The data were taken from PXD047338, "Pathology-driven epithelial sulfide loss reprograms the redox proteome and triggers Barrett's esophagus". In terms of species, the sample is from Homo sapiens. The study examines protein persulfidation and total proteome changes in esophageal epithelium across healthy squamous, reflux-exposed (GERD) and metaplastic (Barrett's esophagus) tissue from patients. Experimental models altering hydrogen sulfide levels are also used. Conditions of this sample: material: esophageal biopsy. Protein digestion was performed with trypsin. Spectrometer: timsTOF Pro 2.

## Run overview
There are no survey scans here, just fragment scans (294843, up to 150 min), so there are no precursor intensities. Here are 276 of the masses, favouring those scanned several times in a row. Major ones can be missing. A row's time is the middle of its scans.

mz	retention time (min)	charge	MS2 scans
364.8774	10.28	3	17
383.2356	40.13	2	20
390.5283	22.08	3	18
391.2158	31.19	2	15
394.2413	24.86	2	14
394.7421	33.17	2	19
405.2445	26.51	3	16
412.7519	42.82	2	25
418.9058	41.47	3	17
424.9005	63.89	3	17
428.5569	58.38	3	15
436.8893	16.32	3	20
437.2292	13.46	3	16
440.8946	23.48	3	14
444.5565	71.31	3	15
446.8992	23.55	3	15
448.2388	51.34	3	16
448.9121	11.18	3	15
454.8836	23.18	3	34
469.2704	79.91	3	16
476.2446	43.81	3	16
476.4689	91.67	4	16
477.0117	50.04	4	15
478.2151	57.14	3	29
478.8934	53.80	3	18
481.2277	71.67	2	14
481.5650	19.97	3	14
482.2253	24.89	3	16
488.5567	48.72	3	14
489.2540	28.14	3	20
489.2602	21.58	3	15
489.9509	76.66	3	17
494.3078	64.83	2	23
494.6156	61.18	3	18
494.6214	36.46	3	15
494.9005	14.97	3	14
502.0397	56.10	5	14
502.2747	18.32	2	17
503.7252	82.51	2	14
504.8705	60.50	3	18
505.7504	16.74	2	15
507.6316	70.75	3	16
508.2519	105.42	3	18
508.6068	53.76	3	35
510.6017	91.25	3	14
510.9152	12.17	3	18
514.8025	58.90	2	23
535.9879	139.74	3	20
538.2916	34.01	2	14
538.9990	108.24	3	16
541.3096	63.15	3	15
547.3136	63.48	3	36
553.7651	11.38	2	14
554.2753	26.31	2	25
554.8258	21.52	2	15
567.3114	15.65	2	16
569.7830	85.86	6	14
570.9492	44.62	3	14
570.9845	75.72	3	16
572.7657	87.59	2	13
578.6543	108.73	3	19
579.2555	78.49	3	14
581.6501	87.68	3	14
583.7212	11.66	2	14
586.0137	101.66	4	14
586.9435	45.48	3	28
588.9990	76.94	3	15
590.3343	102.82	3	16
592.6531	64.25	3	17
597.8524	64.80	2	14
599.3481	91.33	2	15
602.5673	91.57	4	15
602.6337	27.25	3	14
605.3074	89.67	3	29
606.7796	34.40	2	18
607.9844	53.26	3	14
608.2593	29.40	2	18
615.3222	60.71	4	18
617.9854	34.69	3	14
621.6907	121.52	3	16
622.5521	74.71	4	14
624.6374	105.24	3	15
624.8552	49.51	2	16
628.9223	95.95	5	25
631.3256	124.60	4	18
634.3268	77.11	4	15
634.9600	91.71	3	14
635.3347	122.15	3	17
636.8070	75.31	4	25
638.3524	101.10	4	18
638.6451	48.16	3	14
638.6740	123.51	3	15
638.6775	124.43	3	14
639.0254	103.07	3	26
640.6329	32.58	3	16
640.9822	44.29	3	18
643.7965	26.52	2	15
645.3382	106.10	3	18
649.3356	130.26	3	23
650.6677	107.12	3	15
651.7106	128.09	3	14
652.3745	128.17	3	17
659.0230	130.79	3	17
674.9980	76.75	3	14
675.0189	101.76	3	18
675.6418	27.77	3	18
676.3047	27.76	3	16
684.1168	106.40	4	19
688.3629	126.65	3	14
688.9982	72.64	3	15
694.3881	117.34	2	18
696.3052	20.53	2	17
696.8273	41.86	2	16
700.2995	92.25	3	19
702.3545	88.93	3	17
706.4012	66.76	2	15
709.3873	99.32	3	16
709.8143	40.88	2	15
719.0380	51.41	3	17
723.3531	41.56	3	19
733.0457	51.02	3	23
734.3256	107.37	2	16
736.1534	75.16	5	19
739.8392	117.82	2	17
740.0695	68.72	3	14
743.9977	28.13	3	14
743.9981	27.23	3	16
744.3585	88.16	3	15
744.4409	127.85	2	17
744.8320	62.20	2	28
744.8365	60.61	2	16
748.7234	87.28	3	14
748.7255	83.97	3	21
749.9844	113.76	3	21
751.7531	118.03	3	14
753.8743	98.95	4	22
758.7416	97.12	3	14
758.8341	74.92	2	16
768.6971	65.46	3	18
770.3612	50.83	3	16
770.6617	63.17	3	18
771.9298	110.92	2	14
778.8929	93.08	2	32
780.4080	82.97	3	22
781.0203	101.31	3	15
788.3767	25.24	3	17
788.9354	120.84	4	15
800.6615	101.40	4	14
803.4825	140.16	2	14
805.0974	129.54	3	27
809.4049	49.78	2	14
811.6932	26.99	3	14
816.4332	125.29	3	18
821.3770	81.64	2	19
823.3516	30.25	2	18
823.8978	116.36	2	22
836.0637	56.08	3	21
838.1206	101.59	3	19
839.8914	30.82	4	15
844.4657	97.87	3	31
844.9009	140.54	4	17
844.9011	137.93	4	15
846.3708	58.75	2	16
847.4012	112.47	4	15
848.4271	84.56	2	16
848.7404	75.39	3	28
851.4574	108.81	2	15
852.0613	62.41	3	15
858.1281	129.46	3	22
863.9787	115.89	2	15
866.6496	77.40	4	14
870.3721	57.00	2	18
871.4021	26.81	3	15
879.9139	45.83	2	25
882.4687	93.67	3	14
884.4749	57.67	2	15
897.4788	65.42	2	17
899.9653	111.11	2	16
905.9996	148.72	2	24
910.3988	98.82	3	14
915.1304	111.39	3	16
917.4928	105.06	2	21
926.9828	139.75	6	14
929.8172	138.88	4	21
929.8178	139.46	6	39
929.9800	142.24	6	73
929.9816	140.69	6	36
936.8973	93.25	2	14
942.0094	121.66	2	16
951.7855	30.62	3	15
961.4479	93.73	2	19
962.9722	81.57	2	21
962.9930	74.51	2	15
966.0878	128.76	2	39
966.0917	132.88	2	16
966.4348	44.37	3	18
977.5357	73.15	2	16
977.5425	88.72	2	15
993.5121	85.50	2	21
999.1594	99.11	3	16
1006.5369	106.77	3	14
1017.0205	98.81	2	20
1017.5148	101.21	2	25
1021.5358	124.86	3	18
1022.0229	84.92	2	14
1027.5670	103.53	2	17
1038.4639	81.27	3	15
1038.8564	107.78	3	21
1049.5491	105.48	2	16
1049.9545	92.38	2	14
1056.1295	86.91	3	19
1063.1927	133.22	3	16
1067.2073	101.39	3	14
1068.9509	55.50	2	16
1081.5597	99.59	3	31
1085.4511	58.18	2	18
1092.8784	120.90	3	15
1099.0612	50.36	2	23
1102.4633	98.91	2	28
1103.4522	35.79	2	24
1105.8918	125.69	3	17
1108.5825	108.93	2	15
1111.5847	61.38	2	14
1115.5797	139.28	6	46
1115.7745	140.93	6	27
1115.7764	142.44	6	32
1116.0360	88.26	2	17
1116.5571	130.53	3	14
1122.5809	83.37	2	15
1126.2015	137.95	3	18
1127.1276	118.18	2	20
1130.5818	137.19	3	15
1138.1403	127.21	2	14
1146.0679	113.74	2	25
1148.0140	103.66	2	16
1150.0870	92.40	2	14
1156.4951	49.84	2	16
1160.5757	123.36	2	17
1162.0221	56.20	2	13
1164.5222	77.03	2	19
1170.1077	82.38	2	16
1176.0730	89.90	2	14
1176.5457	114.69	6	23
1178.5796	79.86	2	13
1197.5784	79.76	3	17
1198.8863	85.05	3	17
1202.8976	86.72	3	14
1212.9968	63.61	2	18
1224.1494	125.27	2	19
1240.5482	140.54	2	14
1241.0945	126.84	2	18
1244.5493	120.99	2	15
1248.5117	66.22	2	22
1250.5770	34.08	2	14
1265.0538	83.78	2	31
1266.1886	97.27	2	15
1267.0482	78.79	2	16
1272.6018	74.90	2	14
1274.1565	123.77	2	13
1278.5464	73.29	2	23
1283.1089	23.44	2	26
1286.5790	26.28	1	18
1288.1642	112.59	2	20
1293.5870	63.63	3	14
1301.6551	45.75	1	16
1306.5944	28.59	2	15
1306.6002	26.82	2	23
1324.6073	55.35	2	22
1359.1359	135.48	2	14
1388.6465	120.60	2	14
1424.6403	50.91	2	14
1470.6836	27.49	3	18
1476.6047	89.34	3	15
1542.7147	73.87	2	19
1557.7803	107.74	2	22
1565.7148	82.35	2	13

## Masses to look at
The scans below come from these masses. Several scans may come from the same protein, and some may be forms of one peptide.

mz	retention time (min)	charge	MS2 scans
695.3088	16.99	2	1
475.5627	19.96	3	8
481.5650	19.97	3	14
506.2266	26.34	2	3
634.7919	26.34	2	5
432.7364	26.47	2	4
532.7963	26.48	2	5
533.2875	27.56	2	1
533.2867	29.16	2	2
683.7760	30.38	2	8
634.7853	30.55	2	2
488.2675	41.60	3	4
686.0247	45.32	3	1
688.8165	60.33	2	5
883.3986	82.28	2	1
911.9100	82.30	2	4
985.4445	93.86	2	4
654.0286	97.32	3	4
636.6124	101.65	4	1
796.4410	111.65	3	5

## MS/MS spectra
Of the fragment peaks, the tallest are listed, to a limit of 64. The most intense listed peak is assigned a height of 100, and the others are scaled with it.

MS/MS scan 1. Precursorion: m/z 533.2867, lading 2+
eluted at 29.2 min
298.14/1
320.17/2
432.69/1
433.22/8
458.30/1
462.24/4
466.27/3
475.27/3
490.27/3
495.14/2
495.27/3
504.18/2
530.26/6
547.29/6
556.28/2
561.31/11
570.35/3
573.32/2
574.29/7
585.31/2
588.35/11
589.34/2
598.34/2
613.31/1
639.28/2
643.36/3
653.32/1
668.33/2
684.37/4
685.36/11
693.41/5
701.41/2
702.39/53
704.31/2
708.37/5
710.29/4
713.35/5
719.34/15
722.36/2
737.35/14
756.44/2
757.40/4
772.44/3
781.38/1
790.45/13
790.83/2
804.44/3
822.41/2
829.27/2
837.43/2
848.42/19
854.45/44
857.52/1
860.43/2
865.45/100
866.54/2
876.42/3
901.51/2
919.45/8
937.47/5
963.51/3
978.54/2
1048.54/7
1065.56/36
Best candidate: SLYNLRGN[+0.9840]K [high]
Source protein: Keratin, type II cytoskeletal 4 (KRT4, P19013) (or a close relative), a common contaminant
Assignments: y7++ at 433.22, y4+ at 475.27, internal YNLR at 547.29, b5-NH3+ at 574.29, y5+ at 588.35, y6-NH3+ at 685.36, y6+ at 702.39, b7+ at 804.44, y7-NH3+ at 848.42, y7+ at 865.45, b8+ at 919.45, y8+ at 978.54, precursor+ at 1065.56

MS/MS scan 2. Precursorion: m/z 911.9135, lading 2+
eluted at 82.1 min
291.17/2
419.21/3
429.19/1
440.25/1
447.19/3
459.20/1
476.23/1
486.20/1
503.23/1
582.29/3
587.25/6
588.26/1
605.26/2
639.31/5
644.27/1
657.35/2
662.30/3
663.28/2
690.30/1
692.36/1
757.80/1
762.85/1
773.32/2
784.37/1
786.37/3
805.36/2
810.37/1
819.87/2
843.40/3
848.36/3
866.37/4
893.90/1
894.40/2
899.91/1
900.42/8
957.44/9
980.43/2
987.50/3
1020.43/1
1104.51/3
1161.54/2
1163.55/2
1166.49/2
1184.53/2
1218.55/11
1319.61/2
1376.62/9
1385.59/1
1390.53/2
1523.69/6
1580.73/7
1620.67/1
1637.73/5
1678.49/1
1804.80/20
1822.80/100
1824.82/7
Best candidate: GGAGGFGTGGFGGGFGGSFSGK [very high]
Source protein: Keratin, type II cytoskeletal 4 (KRT4, P19013) (or a close relative), a common contaminant
Assignments: y3+ at 291.17, b6-H2O+ at 429.19, b6+ at 447.19, b7-H2O+ at 486.20, y6+ at 582.29, b8-H2O+ at 587.25, b8+ at 605.26, y7+ at 639.31, b9-H2O+ at 644.27, y8+ at 786.37, y19-H2O++ at 810.37, y9+ at 843.40, b11-H2O+ at 848.36, b11+ at 866.37, y10+ at 900.42, y11+ at 957.44, b13+ at 980.43, y12+ at 1104.51, y13+ at 1161.54, b15-H2O+ at 1166.49, b15+ at 1184.53, y14+ at 1218.55, y15+ at 1319.61, y16+ at 1376.62, b18+ at 1385.59, y17+ at 1523.69, y18+ at 1580.73, y19+ at 1637.73, precursor+ at 1822.80

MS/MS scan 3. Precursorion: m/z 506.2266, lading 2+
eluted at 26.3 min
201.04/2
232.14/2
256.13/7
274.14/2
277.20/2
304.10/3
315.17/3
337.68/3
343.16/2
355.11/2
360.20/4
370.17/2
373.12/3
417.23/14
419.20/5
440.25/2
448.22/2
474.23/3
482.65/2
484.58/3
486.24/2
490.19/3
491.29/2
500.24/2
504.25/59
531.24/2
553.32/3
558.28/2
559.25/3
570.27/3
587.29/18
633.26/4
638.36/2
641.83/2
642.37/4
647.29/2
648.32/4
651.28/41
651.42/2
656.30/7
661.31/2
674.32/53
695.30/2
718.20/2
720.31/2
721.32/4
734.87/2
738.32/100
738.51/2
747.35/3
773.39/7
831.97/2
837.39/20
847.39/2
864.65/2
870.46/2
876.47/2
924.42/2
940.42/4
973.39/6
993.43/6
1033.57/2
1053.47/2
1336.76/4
Best candidate: SSVSM[+15.9949]SGGAGR [very high]
Source protein: Keratin, type II cytoskeletal 4 (KRT4, P19013) (or a close relative), a common contaminant
Assignments: y2+ at 232.14, b3-H2O+ at 256.13, b3+ at 274.14, b4-H2O+ at 343.16, y4+ at 360.20, y5+ at 417.23, y9++ at 419.20, precursor-CH4SO++ at 474.23, y6-H2O+ at 486.24, b5-H2O+ at 490.19, y6+ at 504.25, b6-CH4SO+ at 531.24, y7-CH4SO+ at 587.29, y7+ at 651.28, y8-CH4SO+ at 674.32, y8-H2O+ at 720.31, y8+ at 738.32, y9-CH4SO+ at 773.39, y9+ at 837.39, y10+ at 924.42

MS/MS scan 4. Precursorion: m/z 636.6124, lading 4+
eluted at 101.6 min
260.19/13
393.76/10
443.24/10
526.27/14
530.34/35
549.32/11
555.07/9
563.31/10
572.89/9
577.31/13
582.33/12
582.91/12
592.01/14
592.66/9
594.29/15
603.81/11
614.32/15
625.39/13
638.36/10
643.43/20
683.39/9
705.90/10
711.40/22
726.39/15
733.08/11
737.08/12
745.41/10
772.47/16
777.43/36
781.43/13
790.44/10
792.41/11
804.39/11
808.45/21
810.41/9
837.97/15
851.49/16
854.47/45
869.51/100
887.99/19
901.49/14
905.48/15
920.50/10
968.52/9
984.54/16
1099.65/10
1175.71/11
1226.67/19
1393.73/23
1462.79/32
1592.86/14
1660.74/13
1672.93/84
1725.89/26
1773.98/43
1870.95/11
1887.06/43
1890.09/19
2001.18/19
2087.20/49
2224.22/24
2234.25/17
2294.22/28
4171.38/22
Best candidate: TINQSLLTPLHVEIDPEIQKVR [very high]
Source protein: Keratin, type II cytoskeletal 4 (KRT4, P19013) (or a close relative), a common contaminant
Assignments: b5-H2O+ at 526.27, y4+ at 530.34, y9++ at 549.32, y15+++ at 592.01, y5+ at 643.43, y6+ at 772.47, b21+++ at 790.44, b15++ at 837.97, y7-H2O+ at 851.49, b8-NH3+ at 854.47, y7+ at 869.51, y8+ at 984.54, y10+ at 1226.67, y12+ at 1462.79, y14+ at 1672.93, y15+ at 1773.98, y16+ at 1887.06, y18+ at 2087.20

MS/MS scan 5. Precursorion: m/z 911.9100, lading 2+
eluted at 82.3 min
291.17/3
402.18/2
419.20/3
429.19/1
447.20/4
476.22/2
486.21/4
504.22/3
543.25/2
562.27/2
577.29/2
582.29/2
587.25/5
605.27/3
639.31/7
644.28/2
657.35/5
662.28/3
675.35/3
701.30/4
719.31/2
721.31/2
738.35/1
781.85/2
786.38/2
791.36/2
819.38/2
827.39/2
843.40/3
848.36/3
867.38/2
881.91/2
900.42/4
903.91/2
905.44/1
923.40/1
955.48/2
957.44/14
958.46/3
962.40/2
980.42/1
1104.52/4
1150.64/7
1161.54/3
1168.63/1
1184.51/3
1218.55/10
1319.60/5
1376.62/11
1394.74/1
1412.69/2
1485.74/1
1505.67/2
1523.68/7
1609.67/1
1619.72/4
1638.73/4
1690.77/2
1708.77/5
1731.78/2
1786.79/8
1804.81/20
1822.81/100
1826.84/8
The same precursor as scan 2 and at about the same time. Recurring here: scan 2's y10+, y11+, y12+, y13+, y14+, y15+, y16+ and y17+.
Best candidate: GGAGGFGTGGFGGGFGGSFSGK [very high]
Source protein: Keratin, type II cytoskeletal 4 (KRT4, P19013) (or a close relative), a common contaminant
Assignments: y3+ at 291.17, a6+ at 419.20, b6-H2O+ at 429.19, b6+ at 447.20, b7-H2O+ at 486.21, b7+ at 504.22, y6+ at 582.29, b8-H2O+ at 587.25, b8+ at 605.27, y7+ at 639.31, b9-H2O+ at 644.28, b9+ at 662.28, b10-H2O+ at 701.30, b10+ at 719.31, y18-H2O++ at 781.85, y8+ at 786.38, y19++ at 819.38, y9+ at 843.40, b11-H2O+ at 848.36, y10+ at 900.42, b12+ at 923.40, y11+ at 957.44, b13-H2O+ at 962.40, b13+ at 980.42, y12+ at 1104.52, y13+ at 1161.54, b15+ at 1184.51, y14+ at 1218.55, y15+ at 1319.60, y16+ at 1376.62, y17-H2O+ at 1505.67, y17+ at 1523.68, b20+ at 1619.72, y20-H2O+ at 1690.77, y20+ at 1708.77, precursor+ at 1822.81

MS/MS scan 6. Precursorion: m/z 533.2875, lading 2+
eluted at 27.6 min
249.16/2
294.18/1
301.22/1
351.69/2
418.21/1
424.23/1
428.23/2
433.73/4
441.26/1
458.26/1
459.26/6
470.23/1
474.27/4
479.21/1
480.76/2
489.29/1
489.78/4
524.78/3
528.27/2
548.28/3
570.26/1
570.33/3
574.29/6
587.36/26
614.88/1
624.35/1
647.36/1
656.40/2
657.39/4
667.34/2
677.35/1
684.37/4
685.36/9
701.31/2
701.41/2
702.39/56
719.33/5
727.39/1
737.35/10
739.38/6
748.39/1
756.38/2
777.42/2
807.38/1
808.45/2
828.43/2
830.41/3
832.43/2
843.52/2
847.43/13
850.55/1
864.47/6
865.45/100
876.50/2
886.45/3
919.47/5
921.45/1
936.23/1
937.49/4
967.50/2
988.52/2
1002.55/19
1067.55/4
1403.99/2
The same precursor as scan 1, but 2 min earlier. A modification may sit on another residue here, which would move the fragments between the two sites. The peaks in common include that scan's b8+, y6+ and y7+.
Best candidate: SLYN[+0.9840]LRGNK [very high]
Source protein: Keratin, type II cytoskeletal 4 (KRT4, P19013) (or a close relative), a common contaminant
Assignments: y5++ at 294.18, internal LRGN at 441.26, y4+ at 474.27, b4+ at 479.21, y8++ at 489.78, precursor-NH3++ at 524.78, internal YN[+0.9840]LR at 548.28, y5-NH3+ at 570.33, b5-H2O+ at 574.29, y5+ at 587.36, y6-NH3+ at 685.36, y6+ at 702.39, b6+ at 748.39, y7+ at 865.45, b8+ at 919.47

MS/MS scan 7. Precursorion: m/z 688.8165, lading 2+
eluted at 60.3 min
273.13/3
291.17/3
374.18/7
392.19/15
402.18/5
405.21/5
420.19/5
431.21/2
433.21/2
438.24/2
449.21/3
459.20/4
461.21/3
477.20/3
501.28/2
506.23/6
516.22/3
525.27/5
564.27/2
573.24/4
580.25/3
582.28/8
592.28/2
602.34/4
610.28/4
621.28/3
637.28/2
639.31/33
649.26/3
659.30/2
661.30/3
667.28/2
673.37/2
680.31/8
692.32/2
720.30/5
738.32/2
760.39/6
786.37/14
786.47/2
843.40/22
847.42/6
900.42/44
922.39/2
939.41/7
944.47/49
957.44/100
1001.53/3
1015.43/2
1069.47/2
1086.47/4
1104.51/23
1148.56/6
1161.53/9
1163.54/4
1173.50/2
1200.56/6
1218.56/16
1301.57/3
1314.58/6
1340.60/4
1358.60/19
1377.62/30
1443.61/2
Compared with scan 5, the neutral mass is about 446.19 Da lighter. Recurring here: that scan's y7+, y8+, y9+, y10+, y11+, y12+, y13+ and y14+. Moved by the same mass: scan 5's b12+ to 477.20 (b6+ here), b15+ to 738.32 (b9+ here).
Best candidate: GTGGFGGGFGGSFSGK [very high]
Source protein: Keratin, type II cytoskeletal 4 (KRT4, P19013) (or a close relative), a common contaminant
Assignments: y3+ at 291.17, a5+ at 392.19, b5-H2O+ at 402.18, b5+ at 420.19, y4+ at 438.24, a6+ at 449.21, b6-H2O+ at 459.20, b6+ at 477.20, b7-H2O+ at 516.22, y5+ at 525.27, y6-H2O+ at 564.27, b8-H2O+ at 573.24, y6+ at 582.28, y7+ at 639.31, precursor-NH3++ at 680.31, b9-H2O+ at 720.30, b9+ at 738.32, y8+ at 786.37, y9+ at 843.40, y10+ at 900.42, y11+ at 957.44, b13+ at 1086.47, y12+ at 1104.51, y13+ at 1161.53, b14+ at 1173.50, y14-H2O+ at 1200.56, y14+ at 1218.56, y15-H2O+ at 1301.57

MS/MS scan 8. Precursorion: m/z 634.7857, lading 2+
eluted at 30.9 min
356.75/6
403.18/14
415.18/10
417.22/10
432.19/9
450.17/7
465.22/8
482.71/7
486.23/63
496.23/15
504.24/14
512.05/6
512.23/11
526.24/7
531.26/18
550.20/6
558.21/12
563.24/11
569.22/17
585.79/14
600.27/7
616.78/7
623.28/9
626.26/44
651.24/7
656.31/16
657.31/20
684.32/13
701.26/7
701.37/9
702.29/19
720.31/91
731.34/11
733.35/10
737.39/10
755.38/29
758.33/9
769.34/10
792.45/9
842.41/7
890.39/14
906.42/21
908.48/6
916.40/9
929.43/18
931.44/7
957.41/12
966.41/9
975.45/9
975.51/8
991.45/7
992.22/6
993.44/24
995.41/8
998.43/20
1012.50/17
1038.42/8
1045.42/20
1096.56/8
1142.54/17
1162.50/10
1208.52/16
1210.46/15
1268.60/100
Best candidate: GAFSSVSM[+15.9949]S[-18.0106]GGAGR [very low]
Source protein: Keratin, type II cytoskeletal 4 (KRT4, P19013) (or a close relative), a common contaminant, if the peptide is right
Assignments: y5+ at 417.22, b5-H2O+ at 432.19, y6+ at 486.23, b6-H2O+ at 531.26, y8-CH4SO+ at 656.31, y8-H2O+ at 702.29, y8+ at 720.31, y9-CH4SO+ at 755.38, y10+ at 906.42, b11+ at 966.41, y11-H2O+ at 975.45, y11+ at 993.44

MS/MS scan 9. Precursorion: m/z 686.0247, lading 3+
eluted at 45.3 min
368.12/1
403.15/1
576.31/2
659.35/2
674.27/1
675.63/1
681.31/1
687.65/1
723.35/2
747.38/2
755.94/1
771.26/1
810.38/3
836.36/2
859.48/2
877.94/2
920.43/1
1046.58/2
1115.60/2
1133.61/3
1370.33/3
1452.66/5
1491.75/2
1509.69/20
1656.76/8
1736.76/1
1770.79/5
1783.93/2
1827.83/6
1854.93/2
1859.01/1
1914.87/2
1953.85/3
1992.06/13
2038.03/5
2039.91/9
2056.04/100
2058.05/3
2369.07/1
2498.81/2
Best candidate: SLYNLRGNKSISM[+15.9949]SVAGSR [high]
Source protein: Keratin, type II cytoskeletal 4 (KRT4, P19013) (or a close relative), a common contaminant
Assignments: y6+ at 576.31, y7-CH4SO+ at 659.35, y7+ at 723.35, y8+ at 810.38, b9+ at 1046.58, b10-H2O+ at 1115.60, b10+ at 1133.61

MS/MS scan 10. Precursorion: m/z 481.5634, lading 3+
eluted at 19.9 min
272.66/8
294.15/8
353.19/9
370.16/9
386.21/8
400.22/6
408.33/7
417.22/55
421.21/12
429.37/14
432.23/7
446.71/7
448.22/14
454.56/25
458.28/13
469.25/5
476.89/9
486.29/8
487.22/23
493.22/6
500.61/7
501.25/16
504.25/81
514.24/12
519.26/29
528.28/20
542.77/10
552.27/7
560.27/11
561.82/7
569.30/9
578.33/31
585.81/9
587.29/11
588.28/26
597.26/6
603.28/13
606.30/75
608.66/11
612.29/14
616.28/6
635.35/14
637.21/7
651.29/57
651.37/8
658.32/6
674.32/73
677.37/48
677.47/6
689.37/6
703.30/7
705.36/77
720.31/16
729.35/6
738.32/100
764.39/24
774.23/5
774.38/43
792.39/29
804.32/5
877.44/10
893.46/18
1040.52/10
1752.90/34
Against scan 3, the neutral mass is about 431.23 Da heavier. Recurring here: that scan's y5+, y6+, y7+ and y8+. Shifted by that mass: scan 3's b3+ to 705.36 (b7+ here).
Best candidate: RGAFSSVSM[+15.9949]SGGAGR [very high]
Source protein: Keratin, type II cytoskeletal 4 (KRT4, P19013) (or a close relative), a common contaminant
Assignments: b7++ at 353.19, y5+ at 417.22, internal FSSV at 421.21, b4+ at 432.23, y6-NH3+ at 487.22, b5-H2O+ at 501.25, y6+ at 504.25, b5+ at 519.26, y7-CH4SO+ at 587.29, b6-H2O+ at 588.28, b6+ at 606.30, y7+ at 651.29, y8-CH4SO+ at 674.32, a7+ at 677.37, b7+ at 705.36, y8-H2O+ at 720.31, y8+ at 738.32, b8-H2O+ at 774.38, b8+ at 792.39

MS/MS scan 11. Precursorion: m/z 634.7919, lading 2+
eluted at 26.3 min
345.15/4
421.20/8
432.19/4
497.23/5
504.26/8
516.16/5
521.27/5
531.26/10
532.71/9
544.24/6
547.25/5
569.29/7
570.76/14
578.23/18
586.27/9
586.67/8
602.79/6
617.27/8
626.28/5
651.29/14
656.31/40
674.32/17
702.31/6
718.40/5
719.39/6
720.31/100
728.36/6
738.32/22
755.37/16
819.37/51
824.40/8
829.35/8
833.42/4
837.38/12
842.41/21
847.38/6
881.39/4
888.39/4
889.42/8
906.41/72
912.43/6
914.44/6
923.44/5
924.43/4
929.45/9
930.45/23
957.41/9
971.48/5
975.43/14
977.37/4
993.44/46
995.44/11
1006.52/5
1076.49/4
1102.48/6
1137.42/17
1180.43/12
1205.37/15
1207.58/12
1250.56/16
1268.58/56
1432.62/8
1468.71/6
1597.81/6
Best candidate: GAFSSVS[-18.0106]M[+15.9949]SGGAGR [high]
Source protein: Keratin, type II cytoskeletal 4 (KRT4, P19013) (or a close relative), a common contaminant
Assignments: b4-H2O+ at 345.15, b5-H2O+ at 432.19, y11++ at 497.23, y6+ at 504.26, b6-H2O+ at 531.26, y12++ at 570.76, precursor-CH4SO++ at 602.79, precursor-NH3++ at 626.28, y7+ at 651.29, y8-CH4SO+ at 656.31, y8-H2O+ at 702.31, y8+ at 720.31, y9+ at 819.37, y10-CH4SO+ at 842.41, y10-H2O+ at 888.39, y10+ at 906.41, y11-CH4SO+ at 929.45, y11-H2O+ at 975.43, y11+ at 993.44

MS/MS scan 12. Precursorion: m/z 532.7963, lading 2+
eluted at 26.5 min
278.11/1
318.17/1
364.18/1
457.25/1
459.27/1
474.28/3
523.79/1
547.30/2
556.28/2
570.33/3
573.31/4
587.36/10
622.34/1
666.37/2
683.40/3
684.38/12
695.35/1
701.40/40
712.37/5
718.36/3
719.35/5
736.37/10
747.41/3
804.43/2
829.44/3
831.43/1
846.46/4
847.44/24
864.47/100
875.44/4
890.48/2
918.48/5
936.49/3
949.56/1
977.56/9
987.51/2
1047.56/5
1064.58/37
Relative to scan 1, this peptide measures about 0.98 Da lighter. Shared peaks include that scan's b7+. Shifted by that mass: scan 1's b8+ to 918.48, y4+ to 474.28, y5+ to 587.36, y6+ to 701.40, y7+ to 864.47.
Best candidate: SLYNLRGNK [very high]
Source protein: Keratin, type II cytoskeletal 4 (KRT4, P19013) (or a close relative), a common contaminant
Assignments: internal YN at 278.11, y3+ at 318.17, b3+ at 364.18, y4-NH3+ at 457.25, y4+ at 474.28, precursor-H2O++ at 523.79, internal YNLR at 547.30, y5-NH3+ at 570.33, y5+ at 587.36, y6-NH3+ at 684.38, y6+ at 701.40, b6+ at 747.41, b7+ at 804.43, y7-NH3+ at 847.44, y7+ at 864.47, a8+ at 890.48, b8+ at 918.48, y8+ at 977.56, precursor+ at 1064.58

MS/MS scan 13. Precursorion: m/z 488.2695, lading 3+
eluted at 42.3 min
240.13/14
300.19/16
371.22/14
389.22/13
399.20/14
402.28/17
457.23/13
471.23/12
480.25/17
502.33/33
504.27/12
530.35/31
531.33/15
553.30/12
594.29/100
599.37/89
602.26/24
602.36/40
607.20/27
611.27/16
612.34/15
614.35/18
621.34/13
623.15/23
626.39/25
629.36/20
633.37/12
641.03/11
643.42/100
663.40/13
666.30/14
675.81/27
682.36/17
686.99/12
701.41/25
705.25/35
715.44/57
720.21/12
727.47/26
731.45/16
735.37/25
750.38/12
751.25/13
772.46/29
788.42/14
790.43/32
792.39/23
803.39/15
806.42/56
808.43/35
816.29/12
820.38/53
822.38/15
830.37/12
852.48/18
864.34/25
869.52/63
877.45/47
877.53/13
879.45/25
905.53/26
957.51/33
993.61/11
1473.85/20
Against scan 4, the neutral mass is about 1080.63 Da lighter. The peaks in common include that scan's y5+, y6+ and y7+.
Best candidate: HVEIDPEIQKVR [very high]
Source protein: Keratin, type II cytoskeletal 4 (KRT4, P19013) (or a close relative), a common contaminant
Assignments: b4++ at 240.13, y3+ at 402.28, internal VEID at 457.23, b5+ at 594.29, y5-NH3+ at 626.39, y5+ at 643.42, y6+ at 772.46, a7+ at 792.39, b7+ at 820.38, y7+ at 869.52

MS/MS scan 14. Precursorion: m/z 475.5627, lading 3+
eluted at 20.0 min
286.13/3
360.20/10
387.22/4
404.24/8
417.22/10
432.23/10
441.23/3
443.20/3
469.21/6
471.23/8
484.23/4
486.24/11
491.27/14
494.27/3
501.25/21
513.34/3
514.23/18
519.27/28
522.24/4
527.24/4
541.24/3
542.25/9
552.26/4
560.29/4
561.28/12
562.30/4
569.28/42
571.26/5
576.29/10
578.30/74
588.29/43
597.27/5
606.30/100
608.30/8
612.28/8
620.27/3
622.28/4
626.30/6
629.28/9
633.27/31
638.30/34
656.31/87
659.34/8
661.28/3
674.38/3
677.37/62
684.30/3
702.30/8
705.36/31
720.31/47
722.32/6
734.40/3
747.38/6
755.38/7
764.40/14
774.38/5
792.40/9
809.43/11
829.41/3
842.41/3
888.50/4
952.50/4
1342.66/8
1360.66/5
Compared with scan 10, the neutral mass is about 18.00 Da lighter. Recurring here: that scan's b4+, b5+, b6+, b7+, b8+ and y5+. Moved by the same mass: scan 10's y6+ to 486.24, y7+ to 633.27, y8+ to 720.31.
Best candidate: RGAFSSVSM[+15.9949]S[-18.0106]GGAGR [high]
Source protein: Keratin, type II cytoskeletal 4 (KRT4, P19013) (or a close relative), a common contaminant
Assignments: y4+ at 360.20, a4+ at 404.24, y5+ at 417.22, b4+ at 432.23, y6-NH3+ at 469.21, y6+ at 486.24, a5+ at 491.27, b5-H2O+ at 501.25, b5+ at 519.27, y7-CH4SO+ at 569.28, a6+ at 578.30, b6-H2O+ at 588.29, b13++ at 597.27, b6+ at 606.30, y7+ at 633.27, y8-CH4SO+ at 656.31, a7+ at 677.37, y8-H2O+ at 702.30, b7+ at 705.36, y8+ at 720.31, y9-CH4SO+ at 755.38, a8+ at 764.40, b8-H2O+ at 774.38, b8+ at 792.40, y10-CH4SO+ at 842.41

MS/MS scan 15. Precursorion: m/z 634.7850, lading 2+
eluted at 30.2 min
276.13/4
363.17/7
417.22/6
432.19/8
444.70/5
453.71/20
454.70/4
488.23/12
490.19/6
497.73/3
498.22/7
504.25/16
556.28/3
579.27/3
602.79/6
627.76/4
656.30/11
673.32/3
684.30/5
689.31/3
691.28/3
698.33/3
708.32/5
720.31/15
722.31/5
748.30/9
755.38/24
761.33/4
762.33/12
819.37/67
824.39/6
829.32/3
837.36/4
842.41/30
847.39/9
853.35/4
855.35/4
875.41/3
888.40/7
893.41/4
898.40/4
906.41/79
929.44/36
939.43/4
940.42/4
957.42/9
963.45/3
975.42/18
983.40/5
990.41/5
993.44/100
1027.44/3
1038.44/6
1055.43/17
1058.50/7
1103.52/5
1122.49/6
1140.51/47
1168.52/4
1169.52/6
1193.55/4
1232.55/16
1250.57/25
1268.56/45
The same precursor as scan 11, but 4 min later. Shared peaks include scan 11's y6+, y8+, y9+, y10+ and y11+.
Best candidate: GAFSSVS[-18.0106]M[+15.9949]SGGAGR [high]
Source protein: Keratin, type II cytoskeletal 4 (KRT4, P19013) (or a close relative), a common contaminant
Assignments: b3+ at 276.13, b4+ at 363.17, y5+ at 417.22, y10-H2O++ at 444.70, y10++ at 453.71, y6+ at 504.25, precursor-CH4SO++ at 602.79, y8+ at 720.31, y9-CH4SO+ at 755.38, y9+ at 819.37, y10-CH4SO+ at 842.41, y10-H2O+ at 888.40, y10+ at 906.41, y11-CH4SO+ at 929.44, y11-H2O+ at 975.42, y11+ at 993.44, y12-H2O+ at 1122.49, y12+ at 1140.51, precursor+ at 1268.56

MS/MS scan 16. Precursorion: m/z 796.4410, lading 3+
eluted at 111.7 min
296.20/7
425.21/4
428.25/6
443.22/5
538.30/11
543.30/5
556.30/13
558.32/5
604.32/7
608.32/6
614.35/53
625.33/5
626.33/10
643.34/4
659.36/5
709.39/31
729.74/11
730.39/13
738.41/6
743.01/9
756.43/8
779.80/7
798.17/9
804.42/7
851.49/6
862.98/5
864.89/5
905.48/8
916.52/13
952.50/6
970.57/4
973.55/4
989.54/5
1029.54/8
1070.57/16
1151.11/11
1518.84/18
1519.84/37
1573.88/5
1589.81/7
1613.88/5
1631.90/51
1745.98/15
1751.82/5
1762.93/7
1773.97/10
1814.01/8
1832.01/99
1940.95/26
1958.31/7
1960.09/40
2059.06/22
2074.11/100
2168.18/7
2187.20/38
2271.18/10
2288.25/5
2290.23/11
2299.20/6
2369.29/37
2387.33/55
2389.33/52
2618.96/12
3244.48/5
Best candidate: VTINQSLLTPLHVEIDPEIQK [very high]
Source protein: Keratin, type II cytoskeletal 4 (KRT4, P19013) (or a close relative), a common contaminant
Assignments: b3-H2O+ at 296.20, b4+ at 428.25, internal INQS at 443.22, b5-H2O+ at 538.30, b5+ at 556.30, y10++ at 604.32, y5+ at 614.35, b6-H2O+ at 625.33, b6+ at 643.34, y12++ at 709.39, y19+++ at 729.74, b7-H2O+ at 738.41, b7+ at 756.43, b8-H2O+ at 851.49, y16++ at 916.52, b9+ at 970.57, y9+ at 1070.57, y13+ at 1518.84, y14-H2O+ at 1613.88, y14+ at 1631.90, a16+ at 1745.98, b16+ at 1773.97, y16-H2O+ at 1814.01, y16+ at 1832.01, y17+ at 1960.09, y18+ at 2074.11, y19+ at 2187.20, y20+ at 2288.25, precursor+ at 2387.33

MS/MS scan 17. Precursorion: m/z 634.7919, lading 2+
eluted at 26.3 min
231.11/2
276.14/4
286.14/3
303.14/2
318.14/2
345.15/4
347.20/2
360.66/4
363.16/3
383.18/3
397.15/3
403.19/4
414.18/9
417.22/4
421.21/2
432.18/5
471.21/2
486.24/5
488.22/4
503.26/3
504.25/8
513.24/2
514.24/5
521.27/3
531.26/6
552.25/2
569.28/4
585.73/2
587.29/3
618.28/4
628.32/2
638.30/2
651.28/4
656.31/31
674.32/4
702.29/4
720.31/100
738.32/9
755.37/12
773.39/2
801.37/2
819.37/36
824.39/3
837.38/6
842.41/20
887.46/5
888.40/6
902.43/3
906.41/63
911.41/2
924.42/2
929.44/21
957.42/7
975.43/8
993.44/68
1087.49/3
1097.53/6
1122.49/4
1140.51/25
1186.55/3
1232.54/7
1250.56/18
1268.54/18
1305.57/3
Same precursor as scan 11 and at about the same time. Recurring here: scan 11's y6+, y7+, y8+, y9+, y10+ and y11+.
Best candidate: GAFSSVS[-18.0106]M[+15.9949]SGGAGR [high]
Source protein: Keratin, type II cytoskeletal 4 (KRT4, P19013) (or a close relative), a common contaminant
Assignments: b3+ at 276.14, b4-H2O+ at 345.15, y8++ at 360.66, b4+ at 363.16, y5+ at 417.22, internal FSSV at 421.21, b5-H2O+ at 432.18, y6-H2O+ at 486.24, y11-H2O++ at 488.22, y6+ at 504.25, b6-H2O+ at 531.26, y7-CH4SO+ at 587.29, b7+ at 618.28, y7+ at 651.28, y8-CH4SO+ at 656.31, y8-H2O+ at 702.29, y8+ at 720.31, y9-CH4SO+ at 755.37, y9-H2O+ at 801.37, y9+ at 819.37, y10-CH4SO+ at 842.41, y10-H2O+ at 888.40, y10+ at 906.41, y11-CH4SO+ at 929.44, y11-H2O+ at 975.43, y11+ at 993.44, y12-H2O+ at 1122.49, y12+ at 1140.51

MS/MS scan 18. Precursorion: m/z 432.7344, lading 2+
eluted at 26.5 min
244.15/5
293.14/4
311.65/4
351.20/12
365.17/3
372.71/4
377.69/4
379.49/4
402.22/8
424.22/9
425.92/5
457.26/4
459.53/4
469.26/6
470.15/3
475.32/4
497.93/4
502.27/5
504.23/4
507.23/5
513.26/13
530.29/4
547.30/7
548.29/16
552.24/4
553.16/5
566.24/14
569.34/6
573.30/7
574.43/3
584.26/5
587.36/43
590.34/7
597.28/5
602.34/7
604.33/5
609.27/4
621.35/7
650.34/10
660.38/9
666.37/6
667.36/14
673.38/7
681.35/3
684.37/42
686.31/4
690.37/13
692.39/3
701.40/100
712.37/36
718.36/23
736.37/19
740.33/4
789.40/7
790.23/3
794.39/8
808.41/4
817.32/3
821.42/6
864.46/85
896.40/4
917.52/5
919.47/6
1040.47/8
Compared with scan 12, the neutral mass is about 200.12 Da lighter. Shared peaks include that scan's y5+ and y6+. Moved by the same mass: scan 12's b6+ to 547.30 (b4+ here), b8+ to 718.36 (b6+ here).
Best candidate: YNLRGNK [very high]
Source protein: Keratin, type II cytoskeletal 4 (KRT4, P19013) (or a close relative), a common contaminant
Assignments: y6++ at 351.20, precursor-NH3++ at 424.22, y4-NH3+ at 457.26, b4+ at 547.30, y5+ at 587.36, b5+ at 604.33, y6-NH3+ at 684.37, a6+ at 690.37, y6+ at 701.40, b6+ at 718.36, precursor+ at 864.46

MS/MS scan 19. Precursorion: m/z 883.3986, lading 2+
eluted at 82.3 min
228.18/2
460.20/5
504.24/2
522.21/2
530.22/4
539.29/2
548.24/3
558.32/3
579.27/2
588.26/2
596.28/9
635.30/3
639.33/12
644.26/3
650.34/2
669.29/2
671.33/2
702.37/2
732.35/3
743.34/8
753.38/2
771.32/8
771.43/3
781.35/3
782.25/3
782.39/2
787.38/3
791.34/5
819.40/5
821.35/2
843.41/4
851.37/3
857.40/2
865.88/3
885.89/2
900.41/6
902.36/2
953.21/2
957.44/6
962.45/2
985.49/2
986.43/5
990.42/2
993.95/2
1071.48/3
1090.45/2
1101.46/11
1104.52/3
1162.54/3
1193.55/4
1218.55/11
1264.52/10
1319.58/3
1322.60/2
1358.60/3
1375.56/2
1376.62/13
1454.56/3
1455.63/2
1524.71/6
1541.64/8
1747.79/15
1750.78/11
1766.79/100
Compared with scan 5, this peptide measures about 57.02 Da lighter. Recurring here: that scan's y9+, y10+, y11+, y12+, y14+, y15+ and y16+. Moved by the same mass: scan 5's b8+ to 548.24 (b7+ here).
Best candidate: GAGGFGTGGFGGGFGGSFSGK [high]
Source protein: Keratin, type II cytoskeletal 4 (KRT4, P19013) (or a close relative), a common contaminant
Assignments: b7+ at 548.24, b10-H2O+ at 791.34, y9+ at 843.41, y10+ at 900.41, y11+ at 957.44, y12+ at 1104.52, y14+ at 1218.55, y15+ at 1319.58, y16-H2O+ at 1358.60, y16+ at 1376.62

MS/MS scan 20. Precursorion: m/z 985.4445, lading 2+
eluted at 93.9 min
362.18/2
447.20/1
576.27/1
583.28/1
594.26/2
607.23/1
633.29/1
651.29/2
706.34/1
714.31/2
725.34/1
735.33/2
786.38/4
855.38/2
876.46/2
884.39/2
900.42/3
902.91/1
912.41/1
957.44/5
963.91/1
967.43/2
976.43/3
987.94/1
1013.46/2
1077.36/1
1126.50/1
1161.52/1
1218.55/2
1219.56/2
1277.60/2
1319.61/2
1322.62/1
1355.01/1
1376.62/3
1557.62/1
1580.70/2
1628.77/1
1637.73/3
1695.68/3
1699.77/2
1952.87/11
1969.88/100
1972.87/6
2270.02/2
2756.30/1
Compared with scan 2, the neutral mass is about 147.06 Da heavier. Shared peaks include scan 2's y10+, y11+, y13+, y14+, y15+, y16+, y18+ and y19+. Moved by the same mass: that scan's b6+ to 594.26 (b7+ here).
Best candidate: FGGAGGFGTGGFGGGFGGSFSGK [high]
Source protein: Keratin, type II cytoskeletal 4 (KRT4, P19013) (or a close relative), a common contaminant
Assignments: b6+ at 447.20, b7+ at 594.26, b8+ at 651.29, y8+ at 786.38, y10+ at 900.42, y22-H2O++ at 902.91, y11+ at 957.44, precursor-H2O++ at 976.43, b12+ at 1013.46, y13+ at 1161.52, y14+ at 1218.55, y14+ iso1 at 1219.56, y15+ at 1319.61, y16+ at 1376.62, y18+ at 1580.70, y19+ at 1637.73, precursor+ at 1969.88

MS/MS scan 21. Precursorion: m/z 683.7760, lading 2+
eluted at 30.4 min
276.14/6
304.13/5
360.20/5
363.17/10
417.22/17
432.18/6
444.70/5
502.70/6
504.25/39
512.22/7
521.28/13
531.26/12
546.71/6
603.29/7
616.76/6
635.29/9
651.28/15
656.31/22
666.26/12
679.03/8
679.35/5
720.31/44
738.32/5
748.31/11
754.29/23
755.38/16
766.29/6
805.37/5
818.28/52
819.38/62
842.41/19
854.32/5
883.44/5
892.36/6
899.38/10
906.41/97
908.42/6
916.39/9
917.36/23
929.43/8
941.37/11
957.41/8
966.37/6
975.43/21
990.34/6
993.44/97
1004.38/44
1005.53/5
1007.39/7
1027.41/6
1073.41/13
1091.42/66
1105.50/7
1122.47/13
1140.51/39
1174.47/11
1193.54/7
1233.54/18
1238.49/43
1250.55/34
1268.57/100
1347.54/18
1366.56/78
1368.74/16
Compared with scan 10, this peptide measures about 76.13 Da lighter. Recurring here: that scan's y5+, y6+ and y7+.
Best candidate: GAFSSVS[+79.9663]M[+15.9949]SGGAGR [very high]
Source protein: Keratin, type II cytoskeletal 4 (KRT4, P19013) (or a close relative), a common contaminant
Assignments: b3+ at 276.14, y4+ at 360.20, b4+ at 363.17, y5+ at 417.22, b5-H2O+ at 432.18, y10++ at 502.70, y6+ at 504.25, b6-H2O+ at 531.26, y7+ at 651.28, y8-H3PO4+ at 720.31, y8-CH4SO+ at 754.29, y8+ at 818.28, y9-H3PO4+ at 819.38, y10-H3PO4+ at 906.41, y9+ at 917.36, y11-H3PO4+ at 993.44, y10+ at 1004.38, y11-CH4SO+ at 1027.41, y11-H2O+ at 1073.41, y11+ at 1091.42, y12-H3PO4+ at 1140.51, y12+ at 1238.49

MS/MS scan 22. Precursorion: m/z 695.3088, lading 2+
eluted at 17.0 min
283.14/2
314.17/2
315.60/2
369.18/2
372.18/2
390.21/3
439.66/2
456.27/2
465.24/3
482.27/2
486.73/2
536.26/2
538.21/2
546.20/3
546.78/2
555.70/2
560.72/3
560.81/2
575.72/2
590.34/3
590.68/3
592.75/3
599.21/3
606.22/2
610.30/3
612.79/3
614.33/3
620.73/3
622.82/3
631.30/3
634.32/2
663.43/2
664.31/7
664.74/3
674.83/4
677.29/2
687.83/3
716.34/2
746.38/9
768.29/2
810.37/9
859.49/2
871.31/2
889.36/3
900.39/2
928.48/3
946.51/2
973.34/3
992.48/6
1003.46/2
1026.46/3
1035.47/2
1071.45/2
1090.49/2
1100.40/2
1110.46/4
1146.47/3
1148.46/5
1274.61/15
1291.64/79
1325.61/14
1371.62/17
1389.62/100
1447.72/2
Best candidate: GNKS[+79.9663]ISM[+15.9949]SVAGSR [high]
Source protein: Keratin, type II cytoskeletal 4 (KRT4, P19013) (or a close relative), a common contaminant
Assignments: b3-NH3+ at 283.14, b4-H3PO4+ at 369.18, y4+ at 390.21, b5-H3PO4+ at 482.27, b7-H3PO4+ at 716.34, y8-CH4SO+ at 746.38, y8+ at 810.37, y10-H3PO4+ at 992.48, y10-CH4SO+ at 1026.46, b10+ at 1071.45, b11-H2O+ at 1110.46, precursor+ at 1389.62

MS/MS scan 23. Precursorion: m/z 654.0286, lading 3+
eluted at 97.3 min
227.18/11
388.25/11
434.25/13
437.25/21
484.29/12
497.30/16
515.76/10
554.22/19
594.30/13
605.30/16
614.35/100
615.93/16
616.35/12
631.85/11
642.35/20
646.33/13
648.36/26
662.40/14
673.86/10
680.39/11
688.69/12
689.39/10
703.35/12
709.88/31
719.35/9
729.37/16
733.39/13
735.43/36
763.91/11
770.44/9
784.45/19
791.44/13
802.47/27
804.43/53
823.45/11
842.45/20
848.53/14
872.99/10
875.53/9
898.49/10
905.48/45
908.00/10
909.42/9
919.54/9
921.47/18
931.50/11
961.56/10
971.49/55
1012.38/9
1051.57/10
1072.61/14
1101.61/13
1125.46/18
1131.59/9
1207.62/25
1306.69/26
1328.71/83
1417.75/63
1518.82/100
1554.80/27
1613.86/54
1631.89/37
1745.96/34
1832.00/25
Against scan 16, this peptide measures about 427.24 Da lighter. Recurring here: that scan's y5+, y13+, y14+ and y16+.
Best candidate: QSLLTPLHVEIDPEIQK [very high]
Source protein: Keratin, type II cytoskeletal 4 (KRT4, P19013) (or a close relative), a common contaminant
Assignments: y3+ at 388.25, b8-NH3++ at 437.25, y5+ at 614.35, b11++ at 616.35, precursor-NH3+++ at 648.36, b12++ at 673.86, internal PLHVEI at 689.39, y6+ at 729.37, b7-H2O+ at 735.43, y7+ at 842.45, y15++ at 872.99, b16-H2O++ at 898.49, y16-NH3++ at 908.00, y8+ at 971.49, y10+ at 1207.62, b12-H2O+ at 1328.71, y12+ at 1417.75, y13+ at 1518.82, b14-H2O+ at 1554.80, y14-H2O+ at 1613.86, y14+ at 1631.89, y16+ at 1832.00

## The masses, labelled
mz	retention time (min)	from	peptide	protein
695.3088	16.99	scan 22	GNKS[+79.9663]ISM[+15.9949]SVAGSR	KRT4 (or a close relative), a contaminant
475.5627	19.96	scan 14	RGAFSSVSM[+15.9949]S[-18.0106]GGAGR	KRT4 (or a close relative), a contaminant
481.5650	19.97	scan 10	RGAFSSVSM[+15.9949]SGGAGR	KRT4 (or a close relative), a contaminant
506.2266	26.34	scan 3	SSVSM[+15.9949]SGGAGR	KRT4 (or a close relative), a contaminant
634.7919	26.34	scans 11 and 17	GAFSSVS[-18.0106]M[+15.9949]SGGAGR	KRT4 (or a close relative), a contaminant
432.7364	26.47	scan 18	YNLRGNK	KRT4 (or a close relative), a contaminant
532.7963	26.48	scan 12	SLYNLRGNK	KRT4 (or a close relative), a contaminant
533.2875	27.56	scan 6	SLYN[+0.9840]LRGNK	KRT4 (or a close relative), a contaminant
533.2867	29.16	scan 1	SLYNLRGN[+0.9840]K	KRT4 (or a close relative), a contaminant
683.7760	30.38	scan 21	GAFSSVS[+79.9663]M[+15.9949]SGGAGR	KRT4 (or a close relative), a contaminant
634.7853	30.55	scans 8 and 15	GAFSSVS[-18.0106]M[+15.9949]SGGAGR	KRT4 (or a close relative), a contaminant
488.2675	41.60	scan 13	HVEIDPEIQKVR	KRT4 (or a close relative), a contaminant
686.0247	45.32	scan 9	SLYNLRGNKSISM[+15.9949]SVAGSR	KRT4 (or a close relative), a contaminant
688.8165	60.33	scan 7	GTGGFGGGFGGSFSGK	KRT4 (or a close relative), a contaminant
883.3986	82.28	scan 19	GAGGFGTGGFGGGFGGSFSGK	KRT4 (or a close relative), a contaminant
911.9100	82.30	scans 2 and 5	GGAGGFGTGGFGGGFGGSFSGK	KRT4 (or a close relative), a contaminant
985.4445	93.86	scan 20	FGGAGGFGTGGFGGGFGGSFSGK	KRT4 (or a close relative), a contaminant
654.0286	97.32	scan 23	QSLLTPLHVEIDPEIQK	KRT4 (or a close relative), a contaminant
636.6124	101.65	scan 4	TINQSLLTPLHVEIDPEIQKVR	KRT4 (or a close relative), a contaminant
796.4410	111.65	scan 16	VTINQSLLTPLHVEIDPEIQK	KRT4 (or a close relative), a contaminant

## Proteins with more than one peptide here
- Scans 1, 2, 3, 4, 5, 6, 7, 9, 10, 11, 12, 13, 14, 15, 16, 17, 18, 19, 20, 21, 22 and 23: 15 peptides of Keratin, type II cytoskeletal 4 (KRT4, P19013), a common contaminant. These scans cover residues 27-41, 51-69, 74-96 and 112-134 of its 520 residues. Scan 8 may belong here too.